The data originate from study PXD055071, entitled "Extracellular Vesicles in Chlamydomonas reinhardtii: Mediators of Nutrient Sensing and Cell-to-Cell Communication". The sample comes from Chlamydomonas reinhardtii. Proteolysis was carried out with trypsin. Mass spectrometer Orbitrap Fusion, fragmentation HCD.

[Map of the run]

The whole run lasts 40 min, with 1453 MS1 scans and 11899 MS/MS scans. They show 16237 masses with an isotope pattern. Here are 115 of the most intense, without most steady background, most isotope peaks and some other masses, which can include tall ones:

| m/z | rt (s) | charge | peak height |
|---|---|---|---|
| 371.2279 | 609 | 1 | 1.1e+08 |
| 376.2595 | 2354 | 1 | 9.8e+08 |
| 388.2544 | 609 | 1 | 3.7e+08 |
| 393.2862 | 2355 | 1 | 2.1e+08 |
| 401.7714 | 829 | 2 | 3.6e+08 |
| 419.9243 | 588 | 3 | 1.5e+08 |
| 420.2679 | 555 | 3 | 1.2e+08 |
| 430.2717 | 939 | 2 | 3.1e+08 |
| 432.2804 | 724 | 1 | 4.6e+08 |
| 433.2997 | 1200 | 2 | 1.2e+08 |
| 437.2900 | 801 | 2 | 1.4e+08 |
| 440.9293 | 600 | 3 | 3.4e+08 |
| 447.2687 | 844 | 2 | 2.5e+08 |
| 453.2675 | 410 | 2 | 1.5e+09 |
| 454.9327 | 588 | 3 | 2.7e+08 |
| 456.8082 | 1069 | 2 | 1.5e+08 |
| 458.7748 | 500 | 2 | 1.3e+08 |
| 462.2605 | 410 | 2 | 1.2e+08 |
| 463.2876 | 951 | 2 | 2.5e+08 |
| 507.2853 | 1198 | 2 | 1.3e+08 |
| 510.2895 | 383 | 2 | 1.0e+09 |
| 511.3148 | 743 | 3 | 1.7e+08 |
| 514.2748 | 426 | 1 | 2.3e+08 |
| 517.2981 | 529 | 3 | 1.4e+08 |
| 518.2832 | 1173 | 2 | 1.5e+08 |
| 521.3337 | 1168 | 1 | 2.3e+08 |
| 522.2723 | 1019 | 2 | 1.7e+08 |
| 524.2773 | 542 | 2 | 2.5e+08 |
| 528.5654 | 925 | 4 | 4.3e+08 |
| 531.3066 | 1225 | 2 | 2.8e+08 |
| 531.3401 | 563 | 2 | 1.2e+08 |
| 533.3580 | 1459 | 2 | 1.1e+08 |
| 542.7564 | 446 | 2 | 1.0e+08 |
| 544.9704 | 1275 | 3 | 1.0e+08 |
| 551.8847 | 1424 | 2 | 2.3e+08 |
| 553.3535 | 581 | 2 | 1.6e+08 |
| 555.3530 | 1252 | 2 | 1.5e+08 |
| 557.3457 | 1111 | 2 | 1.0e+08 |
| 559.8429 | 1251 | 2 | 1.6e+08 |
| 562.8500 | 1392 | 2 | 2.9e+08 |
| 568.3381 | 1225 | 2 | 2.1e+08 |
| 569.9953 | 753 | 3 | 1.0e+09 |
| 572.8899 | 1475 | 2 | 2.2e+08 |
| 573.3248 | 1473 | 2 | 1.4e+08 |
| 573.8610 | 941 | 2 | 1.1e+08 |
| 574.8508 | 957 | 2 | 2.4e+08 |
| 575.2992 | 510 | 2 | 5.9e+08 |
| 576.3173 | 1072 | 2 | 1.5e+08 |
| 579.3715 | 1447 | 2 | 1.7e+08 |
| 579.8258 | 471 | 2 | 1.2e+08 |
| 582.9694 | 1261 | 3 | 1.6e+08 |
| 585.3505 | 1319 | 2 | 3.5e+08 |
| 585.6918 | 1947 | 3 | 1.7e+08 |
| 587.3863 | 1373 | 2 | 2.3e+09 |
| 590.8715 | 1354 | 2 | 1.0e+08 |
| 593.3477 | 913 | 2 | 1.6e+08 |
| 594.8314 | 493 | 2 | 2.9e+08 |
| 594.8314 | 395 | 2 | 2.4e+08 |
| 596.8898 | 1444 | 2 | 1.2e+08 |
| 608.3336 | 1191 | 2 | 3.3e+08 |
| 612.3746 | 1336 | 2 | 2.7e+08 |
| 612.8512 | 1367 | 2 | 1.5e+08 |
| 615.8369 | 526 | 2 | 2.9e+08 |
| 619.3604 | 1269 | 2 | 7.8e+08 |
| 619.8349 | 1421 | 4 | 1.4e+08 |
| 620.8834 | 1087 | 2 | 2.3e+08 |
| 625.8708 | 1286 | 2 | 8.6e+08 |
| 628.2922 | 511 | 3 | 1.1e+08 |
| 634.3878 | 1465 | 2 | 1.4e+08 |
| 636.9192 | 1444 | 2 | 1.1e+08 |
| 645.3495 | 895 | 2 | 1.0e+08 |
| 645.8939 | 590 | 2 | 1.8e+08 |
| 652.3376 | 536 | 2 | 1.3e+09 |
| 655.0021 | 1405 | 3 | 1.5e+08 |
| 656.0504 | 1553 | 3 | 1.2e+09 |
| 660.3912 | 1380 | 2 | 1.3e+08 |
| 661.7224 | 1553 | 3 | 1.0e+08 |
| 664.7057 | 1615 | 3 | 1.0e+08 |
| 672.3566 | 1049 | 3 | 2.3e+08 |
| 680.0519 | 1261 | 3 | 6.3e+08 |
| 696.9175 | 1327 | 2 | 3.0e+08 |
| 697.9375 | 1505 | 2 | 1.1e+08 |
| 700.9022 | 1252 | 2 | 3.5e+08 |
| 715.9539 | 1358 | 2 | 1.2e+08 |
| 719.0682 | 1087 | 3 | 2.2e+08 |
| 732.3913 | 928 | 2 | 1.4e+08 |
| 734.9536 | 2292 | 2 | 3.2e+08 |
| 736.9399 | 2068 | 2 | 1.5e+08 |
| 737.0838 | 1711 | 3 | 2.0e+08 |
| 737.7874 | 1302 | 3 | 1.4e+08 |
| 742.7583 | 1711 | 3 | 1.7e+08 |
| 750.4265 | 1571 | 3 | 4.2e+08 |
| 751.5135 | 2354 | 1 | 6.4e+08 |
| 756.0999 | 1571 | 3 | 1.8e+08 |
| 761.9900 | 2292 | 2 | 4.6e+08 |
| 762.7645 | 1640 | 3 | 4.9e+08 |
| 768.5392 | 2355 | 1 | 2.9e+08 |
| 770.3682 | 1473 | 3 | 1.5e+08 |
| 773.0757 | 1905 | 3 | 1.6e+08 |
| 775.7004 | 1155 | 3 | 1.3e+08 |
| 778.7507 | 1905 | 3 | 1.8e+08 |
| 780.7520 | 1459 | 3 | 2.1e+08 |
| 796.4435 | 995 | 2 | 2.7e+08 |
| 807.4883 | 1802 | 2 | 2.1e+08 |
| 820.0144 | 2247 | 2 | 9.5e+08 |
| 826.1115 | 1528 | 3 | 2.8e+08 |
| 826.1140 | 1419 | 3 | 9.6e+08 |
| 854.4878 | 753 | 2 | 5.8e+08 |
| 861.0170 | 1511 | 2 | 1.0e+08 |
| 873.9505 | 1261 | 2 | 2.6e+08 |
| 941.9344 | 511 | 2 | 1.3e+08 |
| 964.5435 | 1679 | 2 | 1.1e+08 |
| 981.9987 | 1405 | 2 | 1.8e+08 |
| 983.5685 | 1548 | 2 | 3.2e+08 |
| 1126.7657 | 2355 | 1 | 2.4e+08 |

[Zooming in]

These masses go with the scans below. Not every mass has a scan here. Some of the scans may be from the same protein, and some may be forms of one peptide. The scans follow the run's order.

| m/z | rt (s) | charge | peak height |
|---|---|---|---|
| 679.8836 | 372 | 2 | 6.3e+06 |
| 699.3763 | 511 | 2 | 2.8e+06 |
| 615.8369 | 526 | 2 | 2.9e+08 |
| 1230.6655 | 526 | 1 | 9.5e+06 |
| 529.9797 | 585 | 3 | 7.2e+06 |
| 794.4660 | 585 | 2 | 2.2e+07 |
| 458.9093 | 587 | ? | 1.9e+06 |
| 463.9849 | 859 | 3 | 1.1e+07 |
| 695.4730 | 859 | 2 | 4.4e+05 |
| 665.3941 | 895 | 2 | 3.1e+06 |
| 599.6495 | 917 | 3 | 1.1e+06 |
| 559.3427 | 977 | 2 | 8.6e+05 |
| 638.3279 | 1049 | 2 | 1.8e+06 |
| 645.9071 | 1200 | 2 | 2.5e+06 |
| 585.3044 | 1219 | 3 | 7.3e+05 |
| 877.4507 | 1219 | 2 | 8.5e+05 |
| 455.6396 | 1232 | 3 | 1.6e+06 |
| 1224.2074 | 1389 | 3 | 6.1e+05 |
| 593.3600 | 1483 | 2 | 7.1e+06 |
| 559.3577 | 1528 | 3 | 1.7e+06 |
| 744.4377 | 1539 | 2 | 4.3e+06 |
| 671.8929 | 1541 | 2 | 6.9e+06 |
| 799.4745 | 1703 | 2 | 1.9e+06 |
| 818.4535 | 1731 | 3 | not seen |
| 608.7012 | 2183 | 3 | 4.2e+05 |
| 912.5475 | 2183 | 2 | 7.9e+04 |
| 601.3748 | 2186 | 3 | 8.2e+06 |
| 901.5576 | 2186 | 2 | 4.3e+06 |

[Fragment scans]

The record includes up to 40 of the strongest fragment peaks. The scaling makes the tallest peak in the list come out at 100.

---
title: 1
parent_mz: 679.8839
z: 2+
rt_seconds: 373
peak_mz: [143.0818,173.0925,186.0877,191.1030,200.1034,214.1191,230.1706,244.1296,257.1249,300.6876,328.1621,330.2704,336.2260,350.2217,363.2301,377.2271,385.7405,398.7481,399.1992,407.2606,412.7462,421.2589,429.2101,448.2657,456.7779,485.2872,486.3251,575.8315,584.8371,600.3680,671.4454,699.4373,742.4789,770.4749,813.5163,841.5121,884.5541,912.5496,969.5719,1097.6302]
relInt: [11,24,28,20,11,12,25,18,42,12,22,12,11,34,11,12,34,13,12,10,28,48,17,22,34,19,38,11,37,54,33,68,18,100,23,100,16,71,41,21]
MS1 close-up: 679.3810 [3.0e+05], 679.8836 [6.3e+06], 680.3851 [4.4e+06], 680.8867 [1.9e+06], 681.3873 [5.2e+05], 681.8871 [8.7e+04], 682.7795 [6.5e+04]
Suggested sequence: K(tmt)QNVAAAGQATA
Chance of being right: 0.98
Source protein: Uncharacterized protein (CHLRE_09g392867v5, A0A2K3DCH9)
Ions assigned:
143.0818 → AA internal
173.0925 → y2-H2O
186.0877 → GQ internal
191.1030 → y2
200.1034 → QA internal
214.1191 → NV internal
230.1706 → whole tag
244.1296 → y3-H2O
257.1249 → AGQ internal
328.1621 → AAGQ internal
330.2704 → a1
412.7462 → b6-NH3²⁺
421.2589 → b6²⁺
429.2101 → y5-H2O
448.2657 → b7-NH3²⁺
456.7779 → b7²⁺
485.2872 → b8²⁺
486.3251 → b2
575.8315 → b10-H2O²⁺
584.8371 → b10²⁺
600.3680 → b3
671.4454 → a4
699.4373 → b4
742.4789 → a5
770.4749 → b5
813.5163 → a6
841.5121 → b6
884.5541 → a7
912.5496 → b7
969.5719 → b8
1097.6302 → b9

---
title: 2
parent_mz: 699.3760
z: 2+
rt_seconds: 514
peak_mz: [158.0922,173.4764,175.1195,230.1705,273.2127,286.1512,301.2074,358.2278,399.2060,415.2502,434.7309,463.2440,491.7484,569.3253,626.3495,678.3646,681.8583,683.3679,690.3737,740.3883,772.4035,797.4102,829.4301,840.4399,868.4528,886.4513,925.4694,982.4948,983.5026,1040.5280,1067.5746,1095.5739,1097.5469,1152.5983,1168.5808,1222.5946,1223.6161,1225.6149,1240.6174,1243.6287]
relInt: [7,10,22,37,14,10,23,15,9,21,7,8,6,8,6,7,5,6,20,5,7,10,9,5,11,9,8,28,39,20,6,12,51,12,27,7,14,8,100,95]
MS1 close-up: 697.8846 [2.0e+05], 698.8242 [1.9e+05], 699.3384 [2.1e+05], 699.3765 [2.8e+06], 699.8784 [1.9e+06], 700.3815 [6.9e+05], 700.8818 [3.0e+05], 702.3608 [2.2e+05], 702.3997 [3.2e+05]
Suggested sequence: (tmt)-AGGPGGGGGAGGLGAR
Chance of being right: 0.99
Source protein: Uncharacterized protein (CHLRE_17g707100v5, A0A2K3CPB5)
Ions assigned:
158.0922 → y1-NH3
175.1195 → y1
230.1705 → whole tag
273.2127 → a1
286.1512 → y3-NH3
301.2074 → b1
358.2278 → b2
415.2502 → b3
569.3253 → b5
626.3495 → b6
683.3679 → b7
690.3737 → precursor-H2O²⁺
740.3883 → b8
772.4035 → y10
797.4102 → b9
829.4301 → y11
868.4528 → b10
886.4513 → y12
925.4694 → b11
982.4948 → b12
983.5026 → y13
1040.5280 → y14
1067.5746 → a13
1095.5739 → b13
1097.5469 → y15
1152.5983 → b14

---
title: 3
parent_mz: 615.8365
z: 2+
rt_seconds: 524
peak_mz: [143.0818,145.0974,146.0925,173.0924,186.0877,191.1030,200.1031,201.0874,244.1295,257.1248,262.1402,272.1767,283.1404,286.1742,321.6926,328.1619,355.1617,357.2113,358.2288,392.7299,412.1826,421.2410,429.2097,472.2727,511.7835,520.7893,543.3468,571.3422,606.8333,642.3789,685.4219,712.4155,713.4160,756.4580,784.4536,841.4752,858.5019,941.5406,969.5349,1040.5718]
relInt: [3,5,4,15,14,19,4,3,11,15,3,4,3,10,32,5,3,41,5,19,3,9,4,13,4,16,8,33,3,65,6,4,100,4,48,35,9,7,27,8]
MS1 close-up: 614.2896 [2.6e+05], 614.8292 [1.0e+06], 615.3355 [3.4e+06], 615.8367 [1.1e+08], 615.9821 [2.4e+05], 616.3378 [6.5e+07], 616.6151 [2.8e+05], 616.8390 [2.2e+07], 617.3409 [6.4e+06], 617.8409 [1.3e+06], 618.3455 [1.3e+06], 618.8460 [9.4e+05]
Against scan 1, the neutral mass is about 128.09 Da lighter. The peaks in common include that scan's y2. Moved by the same mass: that scan's b2 to 358.2288 (b1 here), b3 to 472.2727 (b2 here), b4 to 571.3422 (b3 here), b5 to 642.3789 (b4 here), b6 to 713.4160 (b5 here).
Suggested sequence: (tmt)-QNVAAAGQATA
Chance of being right: 0.99
Source protein: Uncharacterized protein (CHLRE_09g392867v5, A0A2K3DCH9)
Ions assigned:
143.0818 → AA internal
173.0924 → y2-H2O
186.0877 → GQ internal
191.1030 → y2
200.1031 → QA internal
244.1295 → y3-H2O
257.1248 → AGQ internal
262.1402 → y3
328.1619 → AAGQ internal
358.2288 → b1
429.2097 → y5-H2O
472.2727 → b2
543.3468 → a3
571.3422 → b3
606.8333 → precursor-H2O²⁺
642.3789 → b4
685.4219 → a5
713.4160 → b5
756.4580 → a6
784.4536 → b6
841.4752 → b7
941.5406 → a8
969.5349 → b8
1040.5718 → b9

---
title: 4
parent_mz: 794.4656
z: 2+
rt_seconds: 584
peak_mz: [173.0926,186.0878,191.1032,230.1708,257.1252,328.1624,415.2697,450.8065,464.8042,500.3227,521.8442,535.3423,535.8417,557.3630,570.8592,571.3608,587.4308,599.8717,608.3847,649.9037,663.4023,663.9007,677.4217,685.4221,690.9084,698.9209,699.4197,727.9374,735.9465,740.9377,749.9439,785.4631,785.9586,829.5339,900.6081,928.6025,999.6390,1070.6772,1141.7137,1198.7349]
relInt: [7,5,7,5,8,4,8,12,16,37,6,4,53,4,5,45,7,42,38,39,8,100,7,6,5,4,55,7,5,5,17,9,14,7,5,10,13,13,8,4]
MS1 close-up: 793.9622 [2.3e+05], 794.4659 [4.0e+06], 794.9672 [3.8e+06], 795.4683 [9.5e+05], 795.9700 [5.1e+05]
Against scan 1, the neutral mass is about 229.16 Da heavier. Recurring here: scan 1's y2. Moved by the same mass, divided by the ion's charge: that scan's b3 to 829.5339, b4 to 928.6025, b5 to 999.6390, b6 to 1070.6772, b6²⁺ to 535.8417.
Suggested sequence: (tmt)-K(tmt)QNVAAAGQATA
Chance of being right: 0.99
Source protein: Uncharacterized protein (CHLRE_09g392867v5, A0A2K3DCH9)
Ions assigned:
173.0926 → y2-H2O
186.0878 → GQ internal
191.1032 → y2
230.1708 → whole tag
257.1252 → AGQ internal
328.1624 → AAGQ internal
535.8417 → b6²⁺
571.3608 → b7²⁺
587.4308 → b1
599.8717 → b8²⁺
663.9007 → b9²⁺
690.9084 → b10-NH3²⁺
699.4197 → b10²⁺
740.9377 → b11-H2O²⁺
749.9439 → b11²⁺
785.4631 → precursor-H2O²⁺
785.9586 → precursor-NH3²⁺
829.5339 → b3
900.6081 → a4
928.6025 → b4
999.6390 → b5
1070.6772 → b6
1141.7137 → b7
1198.7349 → b8

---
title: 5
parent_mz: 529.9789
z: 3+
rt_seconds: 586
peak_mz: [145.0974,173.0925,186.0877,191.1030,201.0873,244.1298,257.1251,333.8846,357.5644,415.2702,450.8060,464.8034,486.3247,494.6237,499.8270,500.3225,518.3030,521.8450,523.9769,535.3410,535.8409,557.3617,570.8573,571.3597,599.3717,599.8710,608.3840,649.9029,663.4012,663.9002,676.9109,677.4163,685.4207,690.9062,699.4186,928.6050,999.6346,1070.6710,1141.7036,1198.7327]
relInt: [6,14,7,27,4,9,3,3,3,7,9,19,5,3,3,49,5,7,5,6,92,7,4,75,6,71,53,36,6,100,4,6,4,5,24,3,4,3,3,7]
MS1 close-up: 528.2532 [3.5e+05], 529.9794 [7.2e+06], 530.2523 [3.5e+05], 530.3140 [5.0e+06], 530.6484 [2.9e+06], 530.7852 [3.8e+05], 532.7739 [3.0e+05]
The same neutral mass as scan 4, at another charge and at about the same time. Recurring here: scan 4's b6²⁺, b7, b7²⁺, b8, b8²⁺, b9²⁺, b10²⁺ and y2.
Suggested sequence: (tmt)-K(tmt)QNVAAAGQATA
Chance of being right: 0.99
Source protein: Uncharacterized protein (CHLRE_09g392867v5, A0A2K3DCH9)
Ions assigned:
173.0925 → y2-H2O
186.0877 → GQ internal
191.1030 → y2
244.1298 → y3-H2O
257.1251 → AGQ internal
415.2702 → b3²⁺
464.8034 → b4²⁺
500.3225 → b5²⁺
523.9769 → precursor-H2O³⁺
535.8409 → b6²⁺
571.3597 → b7²⁺
599.8710 → b8²⁺
663.9002 → b9²⁺
690.9062 → b10-NH3²⁺
699.4186 → b10²⁺
928.6050 → b4
999.6346 → b5
1070.6710 → b6
1141.7036 → b7
1198.7327 → b8

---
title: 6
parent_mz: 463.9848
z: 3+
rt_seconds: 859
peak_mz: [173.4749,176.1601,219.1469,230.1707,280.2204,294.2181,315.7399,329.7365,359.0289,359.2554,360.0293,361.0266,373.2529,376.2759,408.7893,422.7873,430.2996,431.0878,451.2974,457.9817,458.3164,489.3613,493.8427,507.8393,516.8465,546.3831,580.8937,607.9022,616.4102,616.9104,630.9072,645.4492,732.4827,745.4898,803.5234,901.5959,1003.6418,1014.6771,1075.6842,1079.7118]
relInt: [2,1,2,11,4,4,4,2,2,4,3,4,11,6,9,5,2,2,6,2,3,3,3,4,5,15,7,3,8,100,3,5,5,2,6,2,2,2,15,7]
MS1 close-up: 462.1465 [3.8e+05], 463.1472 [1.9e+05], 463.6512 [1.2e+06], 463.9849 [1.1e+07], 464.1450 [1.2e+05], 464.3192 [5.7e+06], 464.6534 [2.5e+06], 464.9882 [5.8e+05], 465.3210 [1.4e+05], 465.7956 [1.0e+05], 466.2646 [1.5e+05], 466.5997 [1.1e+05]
Suggested sequence: (tmt)-K(tmt)ASVGLK(tmt)
Chance of being right: 0.99
Source protein: Uncharacterized protein (CHLRE_06g285401v5, A0A2K3DPX1)
Ions assigned:
230.1707 → whole tag
294.2181 → b1²⁺
329.7365 → b2²⁺
373.2529 → b3²⁺
376.2759 → y1
422.7873 → b4²⁺
451.2974 → b5²⁺
457.9817 → precursor-H2O³⁺
458.3164 → precursor-H2O³⁺ 13C
489.3613 → y2
507.8393 → b6²⁺
546.3831 → y3
645.4492 → y4
732.4827 → y5
803.5234 → y6
901.5959 → b5
1014.6771 → b6

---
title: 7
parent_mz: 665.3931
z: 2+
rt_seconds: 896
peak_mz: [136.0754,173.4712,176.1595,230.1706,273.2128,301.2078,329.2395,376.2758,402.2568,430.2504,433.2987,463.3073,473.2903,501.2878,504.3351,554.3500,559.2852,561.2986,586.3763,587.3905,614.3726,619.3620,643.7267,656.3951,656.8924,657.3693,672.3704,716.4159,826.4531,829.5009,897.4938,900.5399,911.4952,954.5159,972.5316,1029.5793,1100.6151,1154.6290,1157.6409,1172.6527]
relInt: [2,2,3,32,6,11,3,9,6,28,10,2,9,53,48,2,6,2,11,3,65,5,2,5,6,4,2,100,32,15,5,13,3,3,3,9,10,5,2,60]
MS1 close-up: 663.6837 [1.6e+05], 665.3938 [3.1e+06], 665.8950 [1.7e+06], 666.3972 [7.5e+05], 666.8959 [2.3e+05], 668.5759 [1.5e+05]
Suggested sequence: (tmt)-AEALPDAGK(tmt)
Chance of being right: 0.99
Source protein: Uncharacterized protein (CHLRE_12g520300v5, A0A2K3D413)
Ions assigned:
230.1706 → whole tag
273.2128 → a1
301.2078 → b1
376.2758 → y1
402.2568 → a2
430.2504 → b2
433.2987 → y2
473.2903 → a3
501.2878 → b3
504.3351 → y3
586.3763 → a4
614.3726 → b4
619.3620 → y4
656.3951 → precursor-H2O²⁺
656.8924 → precursor-H2O²⁺ 13C
716.4159 → y5
826.4531 → b6
829.5009 → y6
897.4938 → b7
900.5399 → y7
954.5159 → b8
1029.5793 → y8

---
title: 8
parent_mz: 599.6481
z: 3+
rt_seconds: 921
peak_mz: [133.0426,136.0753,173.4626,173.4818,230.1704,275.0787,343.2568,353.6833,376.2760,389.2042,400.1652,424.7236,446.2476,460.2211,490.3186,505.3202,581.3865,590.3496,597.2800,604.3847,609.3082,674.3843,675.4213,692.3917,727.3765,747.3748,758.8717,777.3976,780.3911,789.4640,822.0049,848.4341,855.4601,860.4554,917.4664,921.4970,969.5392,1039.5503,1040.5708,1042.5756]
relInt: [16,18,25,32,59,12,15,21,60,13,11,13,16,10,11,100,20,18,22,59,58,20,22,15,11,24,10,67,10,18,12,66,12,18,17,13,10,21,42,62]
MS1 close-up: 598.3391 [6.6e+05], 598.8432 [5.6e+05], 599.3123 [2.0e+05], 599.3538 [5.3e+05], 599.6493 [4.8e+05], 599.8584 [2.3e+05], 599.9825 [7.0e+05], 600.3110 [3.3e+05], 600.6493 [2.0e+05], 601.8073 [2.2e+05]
Suggested sequence: (tmt)-TDYPAAC(cam)NAVEK(tmt)
Chance of being right: 0.99
Source protein: glutamate-5-semialdehyde dehydrogenase (CHLRE_03g146527v5, A0A2K3DVH9)
Ions assigned:
133.0426 → imm. C(cam)
136.0753 → imm. Y
230.1704 → whole tag
275.0787 → C(cam)N internal
376.2760 → y1
400.1652 → PAAC(cam) internal
446.2476 → b2
505.3202 → y2
604.3847 → y3
609.3082 → b3
675.4213 → y4
777.3976 → b5
789.4640 → y5
848.4341 → b6

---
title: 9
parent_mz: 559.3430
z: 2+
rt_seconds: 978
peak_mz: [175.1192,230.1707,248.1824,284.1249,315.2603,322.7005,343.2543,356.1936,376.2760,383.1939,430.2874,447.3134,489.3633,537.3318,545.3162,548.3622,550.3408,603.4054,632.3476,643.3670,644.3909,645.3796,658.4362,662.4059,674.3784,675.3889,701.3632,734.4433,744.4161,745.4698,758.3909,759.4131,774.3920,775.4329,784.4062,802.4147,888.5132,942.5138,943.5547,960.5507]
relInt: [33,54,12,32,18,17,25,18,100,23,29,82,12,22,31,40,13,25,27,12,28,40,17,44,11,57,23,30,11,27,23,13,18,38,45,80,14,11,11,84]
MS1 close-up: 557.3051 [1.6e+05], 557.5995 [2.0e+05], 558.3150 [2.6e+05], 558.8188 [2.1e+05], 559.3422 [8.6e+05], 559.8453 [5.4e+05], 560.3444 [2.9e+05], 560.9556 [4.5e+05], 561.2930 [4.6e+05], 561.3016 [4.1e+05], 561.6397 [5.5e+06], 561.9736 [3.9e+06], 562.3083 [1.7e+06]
Suggested sequence: (tmt)-ITLTSPTR
Chance of being right: 0.80
Source protein: DUF7906 domain-containing protein (CHLRE_16g680450v5, A0A2K3CV42), if the peptide is right
Ions assigned:
175.1192 → y1
230.1707 → whole tag
315.2603 → a1
343.2543 → b1
356.1936 → y3-NH3
550.3408 → precursor-H2O²⁺
658.4362 → b4
674.3784 → y6
745.4698 → b5
775.4329 → y7
943.5547 → b7

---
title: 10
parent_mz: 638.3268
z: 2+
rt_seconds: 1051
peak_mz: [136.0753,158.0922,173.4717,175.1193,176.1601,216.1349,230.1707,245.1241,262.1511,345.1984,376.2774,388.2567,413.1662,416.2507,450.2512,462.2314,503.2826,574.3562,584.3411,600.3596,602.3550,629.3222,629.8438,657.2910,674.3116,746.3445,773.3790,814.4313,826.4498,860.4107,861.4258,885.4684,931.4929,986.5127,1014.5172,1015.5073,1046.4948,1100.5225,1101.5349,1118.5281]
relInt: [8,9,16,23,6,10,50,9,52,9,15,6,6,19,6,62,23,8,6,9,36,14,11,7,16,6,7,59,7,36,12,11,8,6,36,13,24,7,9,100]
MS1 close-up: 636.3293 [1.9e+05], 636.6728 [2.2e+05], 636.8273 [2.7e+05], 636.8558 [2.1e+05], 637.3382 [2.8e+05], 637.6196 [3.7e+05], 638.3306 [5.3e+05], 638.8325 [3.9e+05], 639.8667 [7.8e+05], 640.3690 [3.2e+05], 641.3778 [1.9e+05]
Suggested sequence: (tmt)-WSVPDAESR
Chance of being right: 0.90
Source protein: CCHC-type domain-containing protein (CHLRE_06g298400v5, A0A2K3DC02)
Ions assigned:
158.0922 → y1-NH3
175.1193 → y1
230.1707 → whole tag
245.1241 → y2-NH3
262.1511 → y2
388.2567 → a1
413.1662 → PDAE internal
416.2507 → b1
462.2314 → y4
503.2826 → b2
574.3562 → a3
584.3411 → b3-H2O
602.3550 → b3
629.3222 → precursor-H2O²⁺
657.2910 → y6-NH3
674.3116 → y6
773.3790 → y7
814.4313 → b5
860.4107 → y8
885.4684 → b6
986.5127 → a7
1014.5172 → b7
1101.5349 → b8

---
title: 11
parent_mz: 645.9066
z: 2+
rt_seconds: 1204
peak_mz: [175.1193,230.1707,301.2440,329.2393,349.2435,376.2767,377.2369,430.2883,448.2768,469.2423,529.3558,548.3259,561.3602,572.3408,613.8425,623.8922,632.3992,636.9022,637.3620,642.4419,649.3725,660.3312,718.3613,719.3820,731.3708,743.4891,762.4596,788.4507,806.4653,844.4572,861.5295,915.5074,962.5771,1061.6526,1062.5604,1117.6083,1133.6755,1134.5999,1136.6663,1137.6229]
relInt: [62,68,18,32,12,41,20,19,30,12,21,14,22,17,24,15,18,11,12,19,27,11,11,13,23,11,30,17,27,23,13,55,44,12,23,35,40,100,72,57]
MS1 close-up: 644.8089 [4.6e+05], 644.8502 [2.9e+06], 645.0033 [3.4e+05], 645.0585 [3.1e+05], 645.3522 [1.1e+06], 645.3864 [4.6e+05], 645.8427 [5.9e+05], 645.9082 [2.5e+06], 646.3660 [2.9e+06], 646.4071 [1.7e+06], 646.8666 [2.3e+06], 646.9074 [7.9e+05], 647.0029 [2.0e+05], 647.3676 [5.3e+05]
Suggested sequence: (tmt)-VTVLTGDK(tmt)
Chance of being right: 0.99
Source protein: Probable N-acetyl-gamma-glutamyl-phosphate reductase, chloroplastic (CHLRE_03g146187v5, A8J2X6)
Ions assigned:
230.1707 → whole tag
301.2440 → a1
329.2393 → b1
376.2767 → y1
430.2883 → b2
529.3558 → b3
548.3259 → y3
636.9022 → precursor-H2O²⁺
642.4419 → b4
649.3725 → y4
743.4891 → b5
762.4596 → y5
861.5295 → y6
962.5771 → y7

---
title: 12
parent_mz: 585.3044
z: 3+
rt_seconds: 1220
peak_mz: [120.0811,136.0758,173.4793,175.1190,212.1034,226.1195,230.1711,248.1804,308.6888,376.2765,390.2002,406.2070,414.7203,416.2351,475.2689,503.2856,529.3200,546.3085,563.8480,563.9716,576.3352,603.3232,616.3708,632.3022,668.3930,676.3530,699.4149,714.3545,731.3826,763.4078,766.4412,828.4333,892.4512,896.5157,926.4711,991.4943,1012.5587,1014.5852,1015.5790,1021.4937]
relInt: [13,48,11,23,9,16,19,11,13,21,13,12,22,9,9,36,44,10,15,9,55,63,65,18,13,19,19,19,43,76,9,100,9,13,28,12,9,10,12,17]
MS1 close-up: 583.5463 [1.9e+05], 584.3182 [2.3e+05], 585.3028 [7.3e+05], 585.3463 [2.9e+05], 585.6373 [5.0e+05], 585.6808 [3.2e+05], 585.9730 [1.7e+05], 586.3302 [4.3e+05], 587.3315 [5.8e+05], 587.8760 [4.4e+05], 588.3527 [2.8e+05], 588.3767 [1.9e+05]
Suggested sequence: (tmt)-C(cam)LLM(ox)YPQGASNVR
Chance of being right: 0.99
Source protein: Zinc finger LSD1-type domain-containing protein (CHLRE_12g517350v5, A8J6A2)
Ions assigned:
136.0758 → imm. Y
175.1190 → y1
226.1195 → PQ internal
230.1711 → whole tag
390.2002 → b1
406.2070 → y8-NH3²⁺
414.7203 → y8²⁺
475.2689 → y4
503.2856 → b2
563.9716 → precursor-CH4SO³⁺
603.3232 → y6
616.3708 → b3
714.3545 → y7-NH3
731.3826 → y7
763.4078 → b4
828.4333 → y8
926.4711 → b5
991.4943 → y9

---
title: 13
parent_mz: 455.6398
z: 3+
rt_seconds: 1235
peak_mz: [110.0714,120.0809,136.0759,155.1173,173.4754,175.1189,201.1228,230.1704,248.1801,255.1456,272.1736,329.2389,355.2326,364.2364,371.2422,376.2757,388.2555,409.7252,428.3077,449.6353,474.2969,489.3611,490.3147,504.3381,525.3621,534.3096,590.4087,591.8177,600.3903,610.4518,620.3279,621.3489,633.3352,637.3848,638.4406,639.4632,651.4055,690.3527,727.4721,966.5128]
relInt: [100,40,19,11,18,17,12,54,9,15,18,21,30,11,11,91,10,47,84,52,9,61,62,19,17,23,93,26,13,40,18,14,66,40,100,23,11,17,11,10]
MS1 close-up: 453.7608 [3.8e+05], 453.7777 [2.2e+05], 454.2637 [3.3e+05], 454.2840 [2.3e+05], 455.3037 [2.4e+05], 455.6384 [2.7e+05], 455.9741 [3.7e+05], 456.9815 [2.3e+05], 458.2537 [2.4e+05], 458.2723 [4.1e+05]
Suggested sequence: (tmt)-VVPLHTLK(tmt)
Chance of being right: 0.99
Source protein: Prolyl endopeptidase (CHLRE_12g541800v5, A0A2K3D6V6)
Ions assigned:
110.0714 → imm. H
230.1704 → whole tag
329.2389 → b1
355.2326 → y4-H2O²⁺
364.2364 → y4²⁺
376.2757 → y1
388.2555 → b5²⁺
428.3077 → b2
449.6353 → precursor-H2O³⁺
489.3611 → y2
525.3621 → b3
590.4087 → y3
610.4518 → a4
638.4406 → b4
727.4721 → y4

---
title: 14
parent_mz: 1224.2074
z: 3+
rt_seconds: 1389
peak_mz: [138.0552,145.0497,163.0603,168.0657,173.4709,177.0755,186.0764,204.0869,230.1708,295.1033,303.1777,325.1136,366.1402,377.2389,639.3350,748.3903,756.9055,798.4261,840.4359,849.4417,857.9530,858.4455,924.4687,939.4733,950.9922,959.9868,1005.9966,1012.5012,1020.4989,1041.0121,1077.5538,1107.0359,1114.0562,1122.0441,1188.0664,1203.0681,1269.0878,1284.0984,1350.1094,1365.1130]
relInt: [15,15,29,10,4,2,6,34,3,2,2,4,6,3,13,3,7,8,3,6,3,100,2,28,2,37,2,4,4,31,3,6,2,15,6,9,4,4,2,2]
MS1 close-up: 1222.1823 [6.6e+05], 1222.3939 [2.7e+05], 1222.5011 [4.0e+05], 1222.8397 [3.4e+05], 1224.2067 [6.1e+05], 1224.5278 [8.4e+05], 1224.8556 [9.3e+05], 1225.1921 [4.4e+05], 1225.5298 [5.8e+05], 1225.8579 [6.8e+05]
Suggested sequence: (tmt)-FFDGLNTSVAGR carrying about 2158 Da of N-glycan of unsettled composition
Chance of being right: 0.90
Source protein: Uncharacterized protein (CHLRE_09g392867v5, A0A2K3DCH9)
Ions assigned:
138.0552 → oxonium HexNAc fragment
168.0657 → oxonium HexNAc-2H2O
186.0764 → oxonium HexNAc-H2O
204.0869 → oxonium HexNAc
230.1708 → whole tag
303.1777 → y3
366.1402 → oxonium HexHexNAc
377.2389 → b1
639.3350 → b3
756.9055 → Y0²⁺
858.4455 → Y1²⁺
959.9868 → Y2²⁺
1041.0121 → Y3²⁺
1122.0441 → Y4²⁺
1203.0681 → Y5²⁺

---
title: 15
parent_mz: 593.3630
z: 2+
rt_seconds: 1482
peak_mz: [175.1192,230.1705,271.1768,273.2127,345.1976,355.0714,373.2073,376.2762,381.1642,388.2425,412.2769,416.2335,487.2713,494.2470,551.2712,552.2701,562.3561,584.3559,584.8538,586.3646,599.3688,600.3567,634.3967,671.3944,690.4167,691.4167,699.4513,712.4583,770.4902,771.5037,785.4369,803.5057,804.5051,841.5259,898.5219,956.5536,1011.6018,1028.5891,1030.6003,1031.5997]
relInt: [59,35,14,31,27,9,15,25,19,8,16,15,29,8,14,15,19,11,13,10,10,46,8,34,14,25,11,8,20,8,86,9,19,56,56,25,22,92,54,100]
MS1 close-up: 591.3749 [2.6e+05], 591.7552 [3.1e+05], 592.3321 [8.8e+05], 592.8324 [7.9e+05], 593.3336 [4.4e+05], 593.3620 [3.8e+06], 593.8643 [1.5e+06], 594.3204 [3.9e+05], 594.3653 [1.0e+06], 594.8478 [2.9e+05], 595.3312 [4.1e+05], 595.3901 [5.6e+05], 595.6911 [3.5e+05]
Suggested sequence: (tmt)-DAAIANLIR
Chance of being right: 0.99
Source protein: Protein kinase domain-containing protein (CHLRE_17g707800v5, A0A2K3CPE6)
Ions assigned:
175.1192 → y1
230.1705 → whole tag
271.1768 → y2-NH3
345.1976 → b1
388.2425 → a2
416.2335 → b2
487.2713 → b3
584.3559 → precursor-H2O²⁺
584.8538 → precursor-NH3²⁺
586.3646 → y5
600.3567 → b4
671.3944 → b5
699.4513 → y6
770.4902 → y7
785.4369 → b6
841.5259 → y8
898.5219 → b7
1011.6018 → b8

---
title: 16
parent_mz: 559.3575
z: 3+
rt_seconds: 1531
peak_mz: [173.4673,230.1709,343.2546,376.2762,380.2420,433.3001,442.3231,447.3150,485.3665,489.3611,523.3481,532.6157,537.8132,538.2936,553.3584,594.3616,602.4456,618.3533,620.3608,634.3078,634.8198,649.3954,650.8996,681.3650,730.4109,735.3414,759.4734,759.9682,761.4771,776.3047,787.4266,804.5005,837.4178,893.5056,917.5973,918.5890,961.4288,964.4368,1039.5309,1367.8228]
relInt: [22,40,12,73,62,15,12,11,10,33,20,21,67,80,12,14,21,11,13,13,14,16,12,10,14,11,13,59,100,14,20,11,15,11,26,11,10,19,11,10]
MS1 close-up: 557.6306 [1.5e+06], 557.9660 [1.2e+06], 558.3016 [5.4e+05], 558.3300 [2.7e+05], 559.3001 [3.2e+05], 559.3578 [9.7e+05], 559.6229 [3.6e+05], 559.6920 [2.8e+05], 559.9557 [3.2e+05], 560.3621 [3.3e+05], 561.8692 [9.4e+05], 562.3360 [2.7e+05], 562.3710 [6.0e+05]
Suggested sequence: (tmt)-K(tmt)GDLSDLLK(tmt)
Chance of being right: 0.98
Source protein: GRAM domain-containing protein (CHLRE_02g081100v5, A0A2K3E0J1)
Ions assigned:
230.1709 → whole tag
376.2762 → y1
380.2420 → b3²⁺
489.3611 → y2
537.8132 → b6²⁺
553.3584 → precursor-H2O³⁺
594.3616 → b7²⁺
602.4456 → y3
650.8996 → b8²⁺
759.4734 → b3
804.5005 → y5
917.5973 → y6

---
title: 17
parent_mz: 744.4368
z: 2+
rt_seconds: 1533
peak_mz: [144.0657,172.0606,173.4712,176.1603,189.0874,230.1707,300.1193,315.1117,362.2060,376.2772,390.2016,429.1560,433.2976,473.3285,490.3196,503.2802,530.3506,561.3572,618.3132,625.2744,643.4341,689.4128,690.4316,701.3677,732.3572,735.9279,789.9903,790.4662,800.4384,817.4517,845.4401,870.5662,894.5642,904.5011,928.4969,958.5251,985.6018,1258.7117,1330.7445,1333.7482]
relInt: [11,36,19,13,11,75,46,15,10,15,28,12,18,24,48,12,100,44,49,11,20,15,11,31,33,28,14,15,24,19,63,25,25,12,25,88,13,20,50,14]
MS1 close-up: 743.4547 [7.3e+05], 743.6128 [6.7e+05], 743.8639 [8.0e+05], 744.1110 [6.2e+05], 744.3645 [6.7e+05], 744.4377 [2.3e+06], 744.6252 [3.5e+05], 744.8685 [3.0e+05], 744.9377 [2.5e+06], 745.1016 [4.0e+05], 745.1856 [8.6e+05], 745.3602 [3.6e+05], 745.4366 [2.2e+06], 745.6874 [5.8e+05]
Suggested sequence: unidentified

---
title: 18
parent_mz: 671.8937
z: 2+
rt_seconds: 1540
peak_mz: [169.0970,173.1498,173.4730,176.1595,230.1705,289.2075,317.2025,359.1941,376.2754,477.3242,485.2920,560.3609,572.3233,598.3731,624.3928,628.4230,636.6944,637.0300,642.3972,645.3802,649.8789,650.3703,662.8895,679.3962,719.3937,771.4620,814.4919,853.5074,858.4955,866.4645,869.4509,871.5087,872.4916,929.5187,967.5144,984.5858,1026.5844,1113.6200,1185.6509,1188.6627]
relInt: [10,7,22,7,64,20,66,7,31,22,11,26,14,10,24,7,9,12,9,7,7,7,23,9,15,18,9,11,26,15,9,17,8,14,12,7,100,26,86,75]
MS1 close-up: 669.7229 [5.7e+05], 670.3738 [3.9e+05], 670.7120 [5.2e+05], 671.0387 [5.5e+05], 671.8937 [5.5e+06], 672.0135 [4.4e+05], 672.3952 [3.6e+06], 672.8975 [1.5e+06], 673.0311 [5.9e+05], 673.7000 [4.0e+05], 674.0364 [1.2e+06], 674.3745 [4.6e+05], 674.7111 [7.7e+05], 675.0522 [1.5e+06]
Suggested sequence: (tmt)-SPASFFTK(tmt)
Chance of being right: 0.99
Source protein: Putative ABC transporter (CrMRP2, Q50JT7)
Ions assigned:
169.0970 → PA internal
230.1705 → whole tag
289.2075 → a1
317.2025 → b1
376.2754 → y1
477.3242 → y2
485.2920 → b3
572.3233 → b4
624.3928 → y3
662.8895 → precursor-H2O²⁺
719.3937 → b5
771.4620 → y4
858.4955 → y5
866.4645 → b6
929.5187 → y6
967.5144 → b7
1026.5844 → y7

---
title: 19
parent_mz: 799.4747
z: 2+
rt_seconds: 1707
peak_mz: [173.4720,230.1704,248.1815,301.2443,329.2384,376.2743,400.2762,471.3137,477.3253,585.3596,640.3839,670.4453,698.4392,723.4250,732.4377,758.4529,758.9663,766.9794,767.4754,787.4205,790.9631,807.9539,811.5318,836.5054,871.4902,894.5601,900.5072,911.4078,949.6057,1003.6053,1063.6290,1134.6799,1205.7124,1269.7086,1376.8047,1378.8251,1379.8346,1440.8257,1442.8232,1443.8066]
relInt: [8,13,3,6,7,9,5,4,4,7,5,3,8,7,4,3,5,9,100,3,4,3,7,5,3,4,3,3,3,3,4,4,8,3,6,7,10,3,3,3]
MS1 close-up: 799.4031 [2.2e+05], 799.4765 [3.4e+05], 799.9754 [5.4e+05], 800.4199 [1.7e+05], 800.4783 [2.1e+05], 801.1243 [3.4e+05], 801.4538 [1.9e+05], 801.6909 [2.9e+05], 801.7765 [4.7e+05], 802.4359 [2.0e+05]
Suggested sequence: (tmt)-VAANLLM(ox)YTK(tmt)
Chance of being right: 0.99
Source protein: Uncharacterized protein (CHLRE_09g392867v5, A0A2K3DCH9)
Ions assigned:
230.1704 → whole tag
301.2443 → a1
329.2384 → b1
376.2743 → y1
400.2762 → b2
471.3137 → b3
477.3253 → y2
585.3596 → b4
640.3839 → y3
670.4453 → a5
698.4392 → b5
723.4250 → y4-CH4SO
767.4754 → precursor-CH4SO²⁺
787.4205 → y4
790.9631 → precursor-NH3²⁺
811.5318 → b6
836.5054 → y5-CH4SO
894.5601 → b7-CH4SO
900.5072 → y5
1063.6290 → y7-CH4SO
1134.6799 → y8-CH4SO
1205.7124 → y9-CH4SO
1269.7086 → y9

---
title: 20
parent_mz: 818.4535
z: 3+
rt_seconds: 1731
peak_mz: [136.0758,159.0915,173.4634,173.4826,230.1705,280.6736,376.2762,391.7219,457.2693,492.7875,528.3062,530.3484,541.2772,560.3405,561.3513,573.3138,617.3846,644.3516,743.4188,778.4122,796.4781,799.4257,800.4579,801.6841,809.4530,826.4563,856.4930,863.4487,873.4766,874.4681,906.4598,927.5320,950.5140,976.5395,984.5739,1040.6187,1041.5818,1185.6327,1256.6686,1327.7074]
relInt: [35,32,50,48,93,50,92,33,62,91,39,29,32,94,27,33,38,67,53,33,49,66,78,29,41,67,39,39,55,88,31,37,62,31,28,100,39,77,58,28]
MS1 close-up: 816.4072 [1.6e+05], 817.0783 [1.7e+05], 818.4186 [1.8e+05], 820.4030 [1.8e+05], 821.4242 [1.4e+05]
Suggested sequence: (tmt)-QAQATALAAAAAGSNALVAAQQAR
Chance of being right: 0.90
Source protein: Uncharacterized protein (CHLRE_09g392867v5, A0A2K3DCH9)
Ions assigned:
230.1705 → whole tag
573.3138 → y5
644.3516 → y6
743.4188 → y7
800.4579 → b6
856.4930 → y8
927.5320 → y9
984.5739 → b8
1041.5818 → y10
1185.6327 → y12
1256.6686 → y13
1327.7074 → y14

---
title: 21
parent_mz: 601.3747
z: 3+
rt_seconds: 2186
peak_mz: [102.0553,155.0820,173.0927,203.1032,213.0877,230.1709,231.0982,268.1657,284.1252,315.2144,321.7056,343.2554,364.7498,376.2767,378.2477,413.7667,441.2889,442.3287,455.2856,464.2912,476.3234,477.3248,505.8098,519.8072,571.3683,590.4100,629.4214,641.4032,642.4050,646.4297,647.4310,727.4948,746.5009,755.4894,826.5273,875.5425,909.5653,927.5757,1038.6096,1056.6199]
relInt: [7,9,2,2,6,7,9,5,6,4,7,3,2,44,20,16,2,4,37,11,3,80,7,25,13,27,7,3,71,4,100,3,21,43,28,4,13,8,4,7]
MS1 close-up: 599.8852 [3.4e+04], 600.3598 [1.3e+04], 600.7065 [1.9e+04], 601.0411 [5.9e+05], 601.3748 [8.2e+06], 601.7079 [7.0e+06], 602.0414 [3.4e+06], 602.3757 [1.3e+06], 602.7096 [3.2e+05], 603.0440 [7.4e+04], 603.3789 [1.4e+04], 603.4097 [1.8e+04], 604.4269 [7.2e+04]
Suggested sequence: (tmt)-LVEAIATEVGLTK(tmt)
Chance of being right: 0.99
Source protein: Uncharacterized protein (CHLRE_06g285401v5, A0A2K3DPX1)
Ions assigned:
102.0553 → imm. E
155.0820 → AT-H2O internal
173.0927 → AT internal
203.1032 → TE-CO internal
213.0877 → TE-H2O internal
230.1709 → whole tag
231.0982 → TE internal
315.2144 → y4-H2O²⁺
343.2554 → b1
364.7498 → y5-H2O²⁺
376.2767 → y1
442.3287 → b2
477.3248 → y2
571.3683 → b3
590.4100 → y3
629.4214 → y4-H2O
642.4050 → b4
647.4310 → y4
727.4948 → a5
746.5009 → y5
755.4894 → b5
826.5273 → b6
875.5425 → y6
909.5653 → b7-H2O
927.5757 → b7
1038.6096 → b8-H2O
1056.6199 → b8

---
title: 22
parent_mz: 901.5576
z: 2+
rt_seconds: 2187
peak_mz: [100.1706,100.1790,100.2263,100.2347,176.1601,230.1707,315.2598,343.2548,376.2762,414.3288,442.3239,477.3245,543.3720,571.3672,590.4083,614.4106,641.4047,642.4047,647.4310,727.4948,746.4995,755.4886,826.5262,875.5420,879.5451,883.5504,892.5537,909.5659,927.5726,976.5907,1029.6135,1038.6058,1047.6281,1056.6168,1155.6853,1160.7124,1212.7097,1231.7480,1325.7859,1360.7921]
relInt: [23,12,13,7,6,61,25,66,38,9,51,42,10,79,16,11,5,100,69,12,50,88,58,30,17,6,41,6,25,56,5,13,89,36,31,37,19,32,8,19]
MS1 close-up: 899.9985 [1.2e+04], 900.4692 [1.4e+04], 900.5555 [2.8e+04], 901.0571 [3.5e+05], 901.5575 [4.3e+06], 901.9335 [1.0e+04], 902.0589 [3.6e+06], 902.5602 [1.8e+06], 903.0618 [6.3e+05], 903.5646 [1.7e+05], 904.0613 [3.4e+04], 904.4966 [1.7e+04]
The same neutral mass as scan 21, in a different charge state and at about the same time. Shared peaks include that scan's b7, b8, y1, y2, y3, y4, y5 and y6.
Suggested sequence: (tmt)-LVEAIATEVGLTK(tmt)
Chance of being right: 0.99
Source protein: Uncharacterized protein (CHLRE_06g285401v5, A0A2K3DPX1)
Ions assigned:
230.1707 → whole tag
315.2598 → a1
343.2548 → b1
376.2762 → y1
414.3288 → a2
442.3239 → b2
477.3245 → y2
543.3720 → a3
571.3672 → b3
590.4083 → y3
614.4106 → a4
642.4047 → b4
647.4310 → y4
727.4948 → a5
746.4995 → y5
755.4886 → b5
826.5262 → b6
875.5420 → y6
892.5537 → precursor-H2O²⁺
909.5659 → b7-H2O
927.5726 → b7
976.5907 → y7
1029.6135 → y8-H2O
1038.6058 → b8-H2O
1047.6281 → y8
1056.6168 → b8
1155.6853 → b9
1160.7124 → y9
1212.7097 → b10
1231.7480 → y10
1325.7859 → b11
1360.7921 → y11

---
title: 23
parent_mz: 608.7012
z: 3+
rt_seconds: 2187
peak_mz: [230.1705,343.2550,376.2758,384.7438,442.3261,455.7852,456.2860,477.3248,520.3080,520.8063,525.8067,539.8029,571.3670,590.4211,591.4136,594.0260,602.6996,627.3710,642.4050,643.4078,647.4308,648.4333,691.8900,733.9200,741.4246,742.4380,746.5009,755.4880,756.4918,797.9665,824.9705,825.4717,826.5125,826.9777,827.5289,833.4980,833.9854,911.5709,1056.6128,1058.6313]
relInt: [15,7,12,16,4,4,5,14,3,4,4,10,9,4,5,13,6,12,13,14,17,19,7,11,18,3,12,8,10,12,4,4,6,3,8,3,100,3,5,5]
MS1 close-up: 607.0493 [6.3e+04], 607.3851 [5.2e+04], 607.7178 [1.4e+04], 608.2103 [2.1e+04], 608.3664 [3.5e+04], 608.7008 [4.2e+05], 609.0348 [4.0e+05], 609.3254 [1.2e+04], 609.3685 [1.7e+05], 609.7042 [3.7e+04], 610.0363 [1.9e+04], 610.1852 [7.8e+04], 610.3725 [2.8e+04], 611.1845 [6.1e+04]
Compared with scan 21, this peptide measures about 21.98 Da heavier. Shared peaks include that scan's b2, b3, b4, b5, y1, y2, y4 and y5.
Suggested sequence: (tmt)-LVEAIATEVGLTK(tmt) + a sodium ion in place of a proton (+21.982 Da) (site open)
Chance of being right: 0.90
Source protein: Uncharacterized protein (CHLRE_06g285401v5, A0A2K3DPX1)
Ions assigned:
230.1705 → whole tag
343.2550 → b1
376.2758 → y1
442.3261 → b2
477.3248 → y2
571.3670 → b3
602.6996 → precursor-H2O³⁺
627.3710 → y10²⁺
642.4050 → b4
647.4308 → y4
691.8900 → y11²⁺
741.4246 → y12²⁺
746.5009 → y5
755.4880 → b5

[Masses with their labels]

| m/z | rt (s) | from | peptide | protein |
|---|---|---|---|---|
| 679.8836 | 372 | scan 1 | K(tmt)QNVAAAGQATA | Uncharacterized protein (A0A2K3DCH9) |
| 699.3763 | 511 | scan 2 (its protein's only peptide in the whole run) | (tmt)-AGGPGGGGGAGGLGAR | Uncharacterized protein (A0A2K3CPB5) (rests on one peptide) |
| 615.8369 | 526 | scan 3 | (tmt)-QNVAAAGQATA | Uncharacterized protein (A0A2K3DCH9) |
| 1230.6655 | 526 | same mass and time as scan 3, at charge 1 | (tmt)-QNVAAAGQATA | Uncharacterized protein (A0A2K3DCH9) |
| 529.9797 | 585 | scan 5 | (tmt)-K(tmt)QNVAAAGQATA | Uncharacterized protein (A0A2K3DCH9) |
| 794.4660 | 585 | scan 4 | (tmt)-K(tmt)QNVAAAGQATA | Uncharacterized protein (A0A2K3DCH9) |
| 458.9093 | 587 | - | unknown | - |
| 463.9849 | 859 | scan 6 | (tmt)-K(tmt)ASVGLK(tmt) | Uncharacterized protein (A0A2K3DPX1) |
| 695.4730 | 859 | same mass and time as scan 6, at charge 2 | (tmt)-K(tmt)ASVGLK(tmt) | Uncharacterized protein (A0A2K3DPX1) |
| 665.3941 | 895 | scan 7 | (tmt)-AEALPDAGK(tmt) | Uncharacterized protein (A0A2K3D413) |
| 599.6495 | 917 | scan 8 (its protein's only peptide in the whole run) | (tmt)-TDYPAAC(cam)NAVEK(tmt) | glutamate-5-semialdehyde dehydrogenase (A0A2K3DVH9) (rests on one peptide) |
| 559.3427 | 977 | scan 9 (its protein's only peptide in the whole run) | (tmt)-ITLTSPTR (uncertain) | DUF7906 domain-containing protein (A0A2K3CV42), if the peptide is right (rests on one peptide) |
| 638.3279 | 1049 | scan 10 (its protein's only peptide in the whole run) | (tmt)-WSVPDAESR | CCHC-type domain-containing protein (A0A2K3DC02) (rests on one peptide) |
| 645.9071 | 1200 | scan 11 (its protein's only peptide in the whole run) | (tmt)-VTVLTGDK(tmt) | Probable N-acetyl-gamma-glutamyl-phosphate reductase, chloroplastic (A8J2X6) (rests on one peptide) |
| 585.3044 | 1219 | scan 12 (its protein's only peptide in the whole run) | (tmt)-C(cam)LLM(ox)YPQGASNVR | Zinc finger LSD1-type domain-containing protein (A8J6A2) (rests on one peptide) |
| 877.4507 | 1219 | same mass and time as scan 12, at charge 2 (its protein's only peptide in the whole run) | (tmt)-C(cam)LLM(ox)YPQGASNVR | Zinc finger LSD1-type domain-containing protein (A8J6A2) (rests on one peptide) |
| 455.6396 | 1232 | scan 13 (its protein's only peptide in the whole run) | (tmt)-VVPLHTLK(tmt) | Prolyl endopeptidase (A0A2K3D6V6) (rests on one peptide) |
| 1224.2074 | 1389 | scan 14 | (tmt)-FFDGLNTSVAGR with an N-glycan of about 2158 Da, composition not settled | Uncharacterized protein (A0A2K3DCH9) |
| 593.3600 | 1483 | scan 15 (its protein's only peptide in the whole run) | (tmt)-DAAIANLIR | Protein kinase domain-containing protein (A0A2K3CPE6) (rests on one peptide) |
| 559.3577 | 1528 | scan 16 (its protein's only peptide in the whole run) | (tmt)-K(tmt)GDLSDLLK(tmt) | GRAM domain-containing protein (A0A2K3E0J1) (rests on one peptide) |
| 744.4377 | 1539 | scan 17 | unknown | - |
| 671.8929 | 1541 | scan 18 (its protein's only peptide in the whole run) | (tmt)-SPASFFTK(tmt) | CrMRP2 (rests on one peptide) |
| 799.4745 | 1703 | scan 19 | (tmt)-VAANLLM(ox)YTK(tmt) | Uncharacterized protein (A0A2K3DCH9) |
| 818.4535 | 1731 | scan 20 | (tmt)-QAQATALAAAAAGSNALVAAQQAR | Uncharacterized protein (A0A2K3DCH9) |
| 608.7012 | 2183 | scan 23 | (tmt)-LVEAIATEVGLTK(tmt) plus a sodium ion in place of a proton (+21.982 Da), site not determined | Uncharacterized protein (A0A2K3DPX1) |
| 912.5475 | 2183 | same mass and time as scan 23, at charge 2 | (tmt)-LVEAIATEVGLTK(tmt) + a sodium ion in place of a proton (+21.982 Da) (site open) | Uncharacterized protein (A0A2K3DPX1) |
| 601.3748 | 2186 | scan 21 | (tmt)-LVEAIATEVGLTK(tmt) | Uncharacterized protein (A0A2K3DPX1) |
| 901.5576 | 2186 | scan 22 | (tmt)-LVEAIATEVGLTK(tmt) | Uncharacterized protein (A0A2K3DPX1) |

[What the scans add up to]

- Scans 1, 3, 4, 5, 14, 19 and 20: 5 peptides of Uncharacterized protein (CHLRE_09g392867v5, A0A2K3DCH9). These scans cover residues 4141-4162, 4231-4254 and 4378-4389 of its 4389 residues.
- Scans 6, 21, 22 and 23: 2 peptides of Uncharacterized protein (CHLRE_06g285401v5, A0A2K3DPX1). These scans cover residues 44-56 and 118-124 of its 178 residues.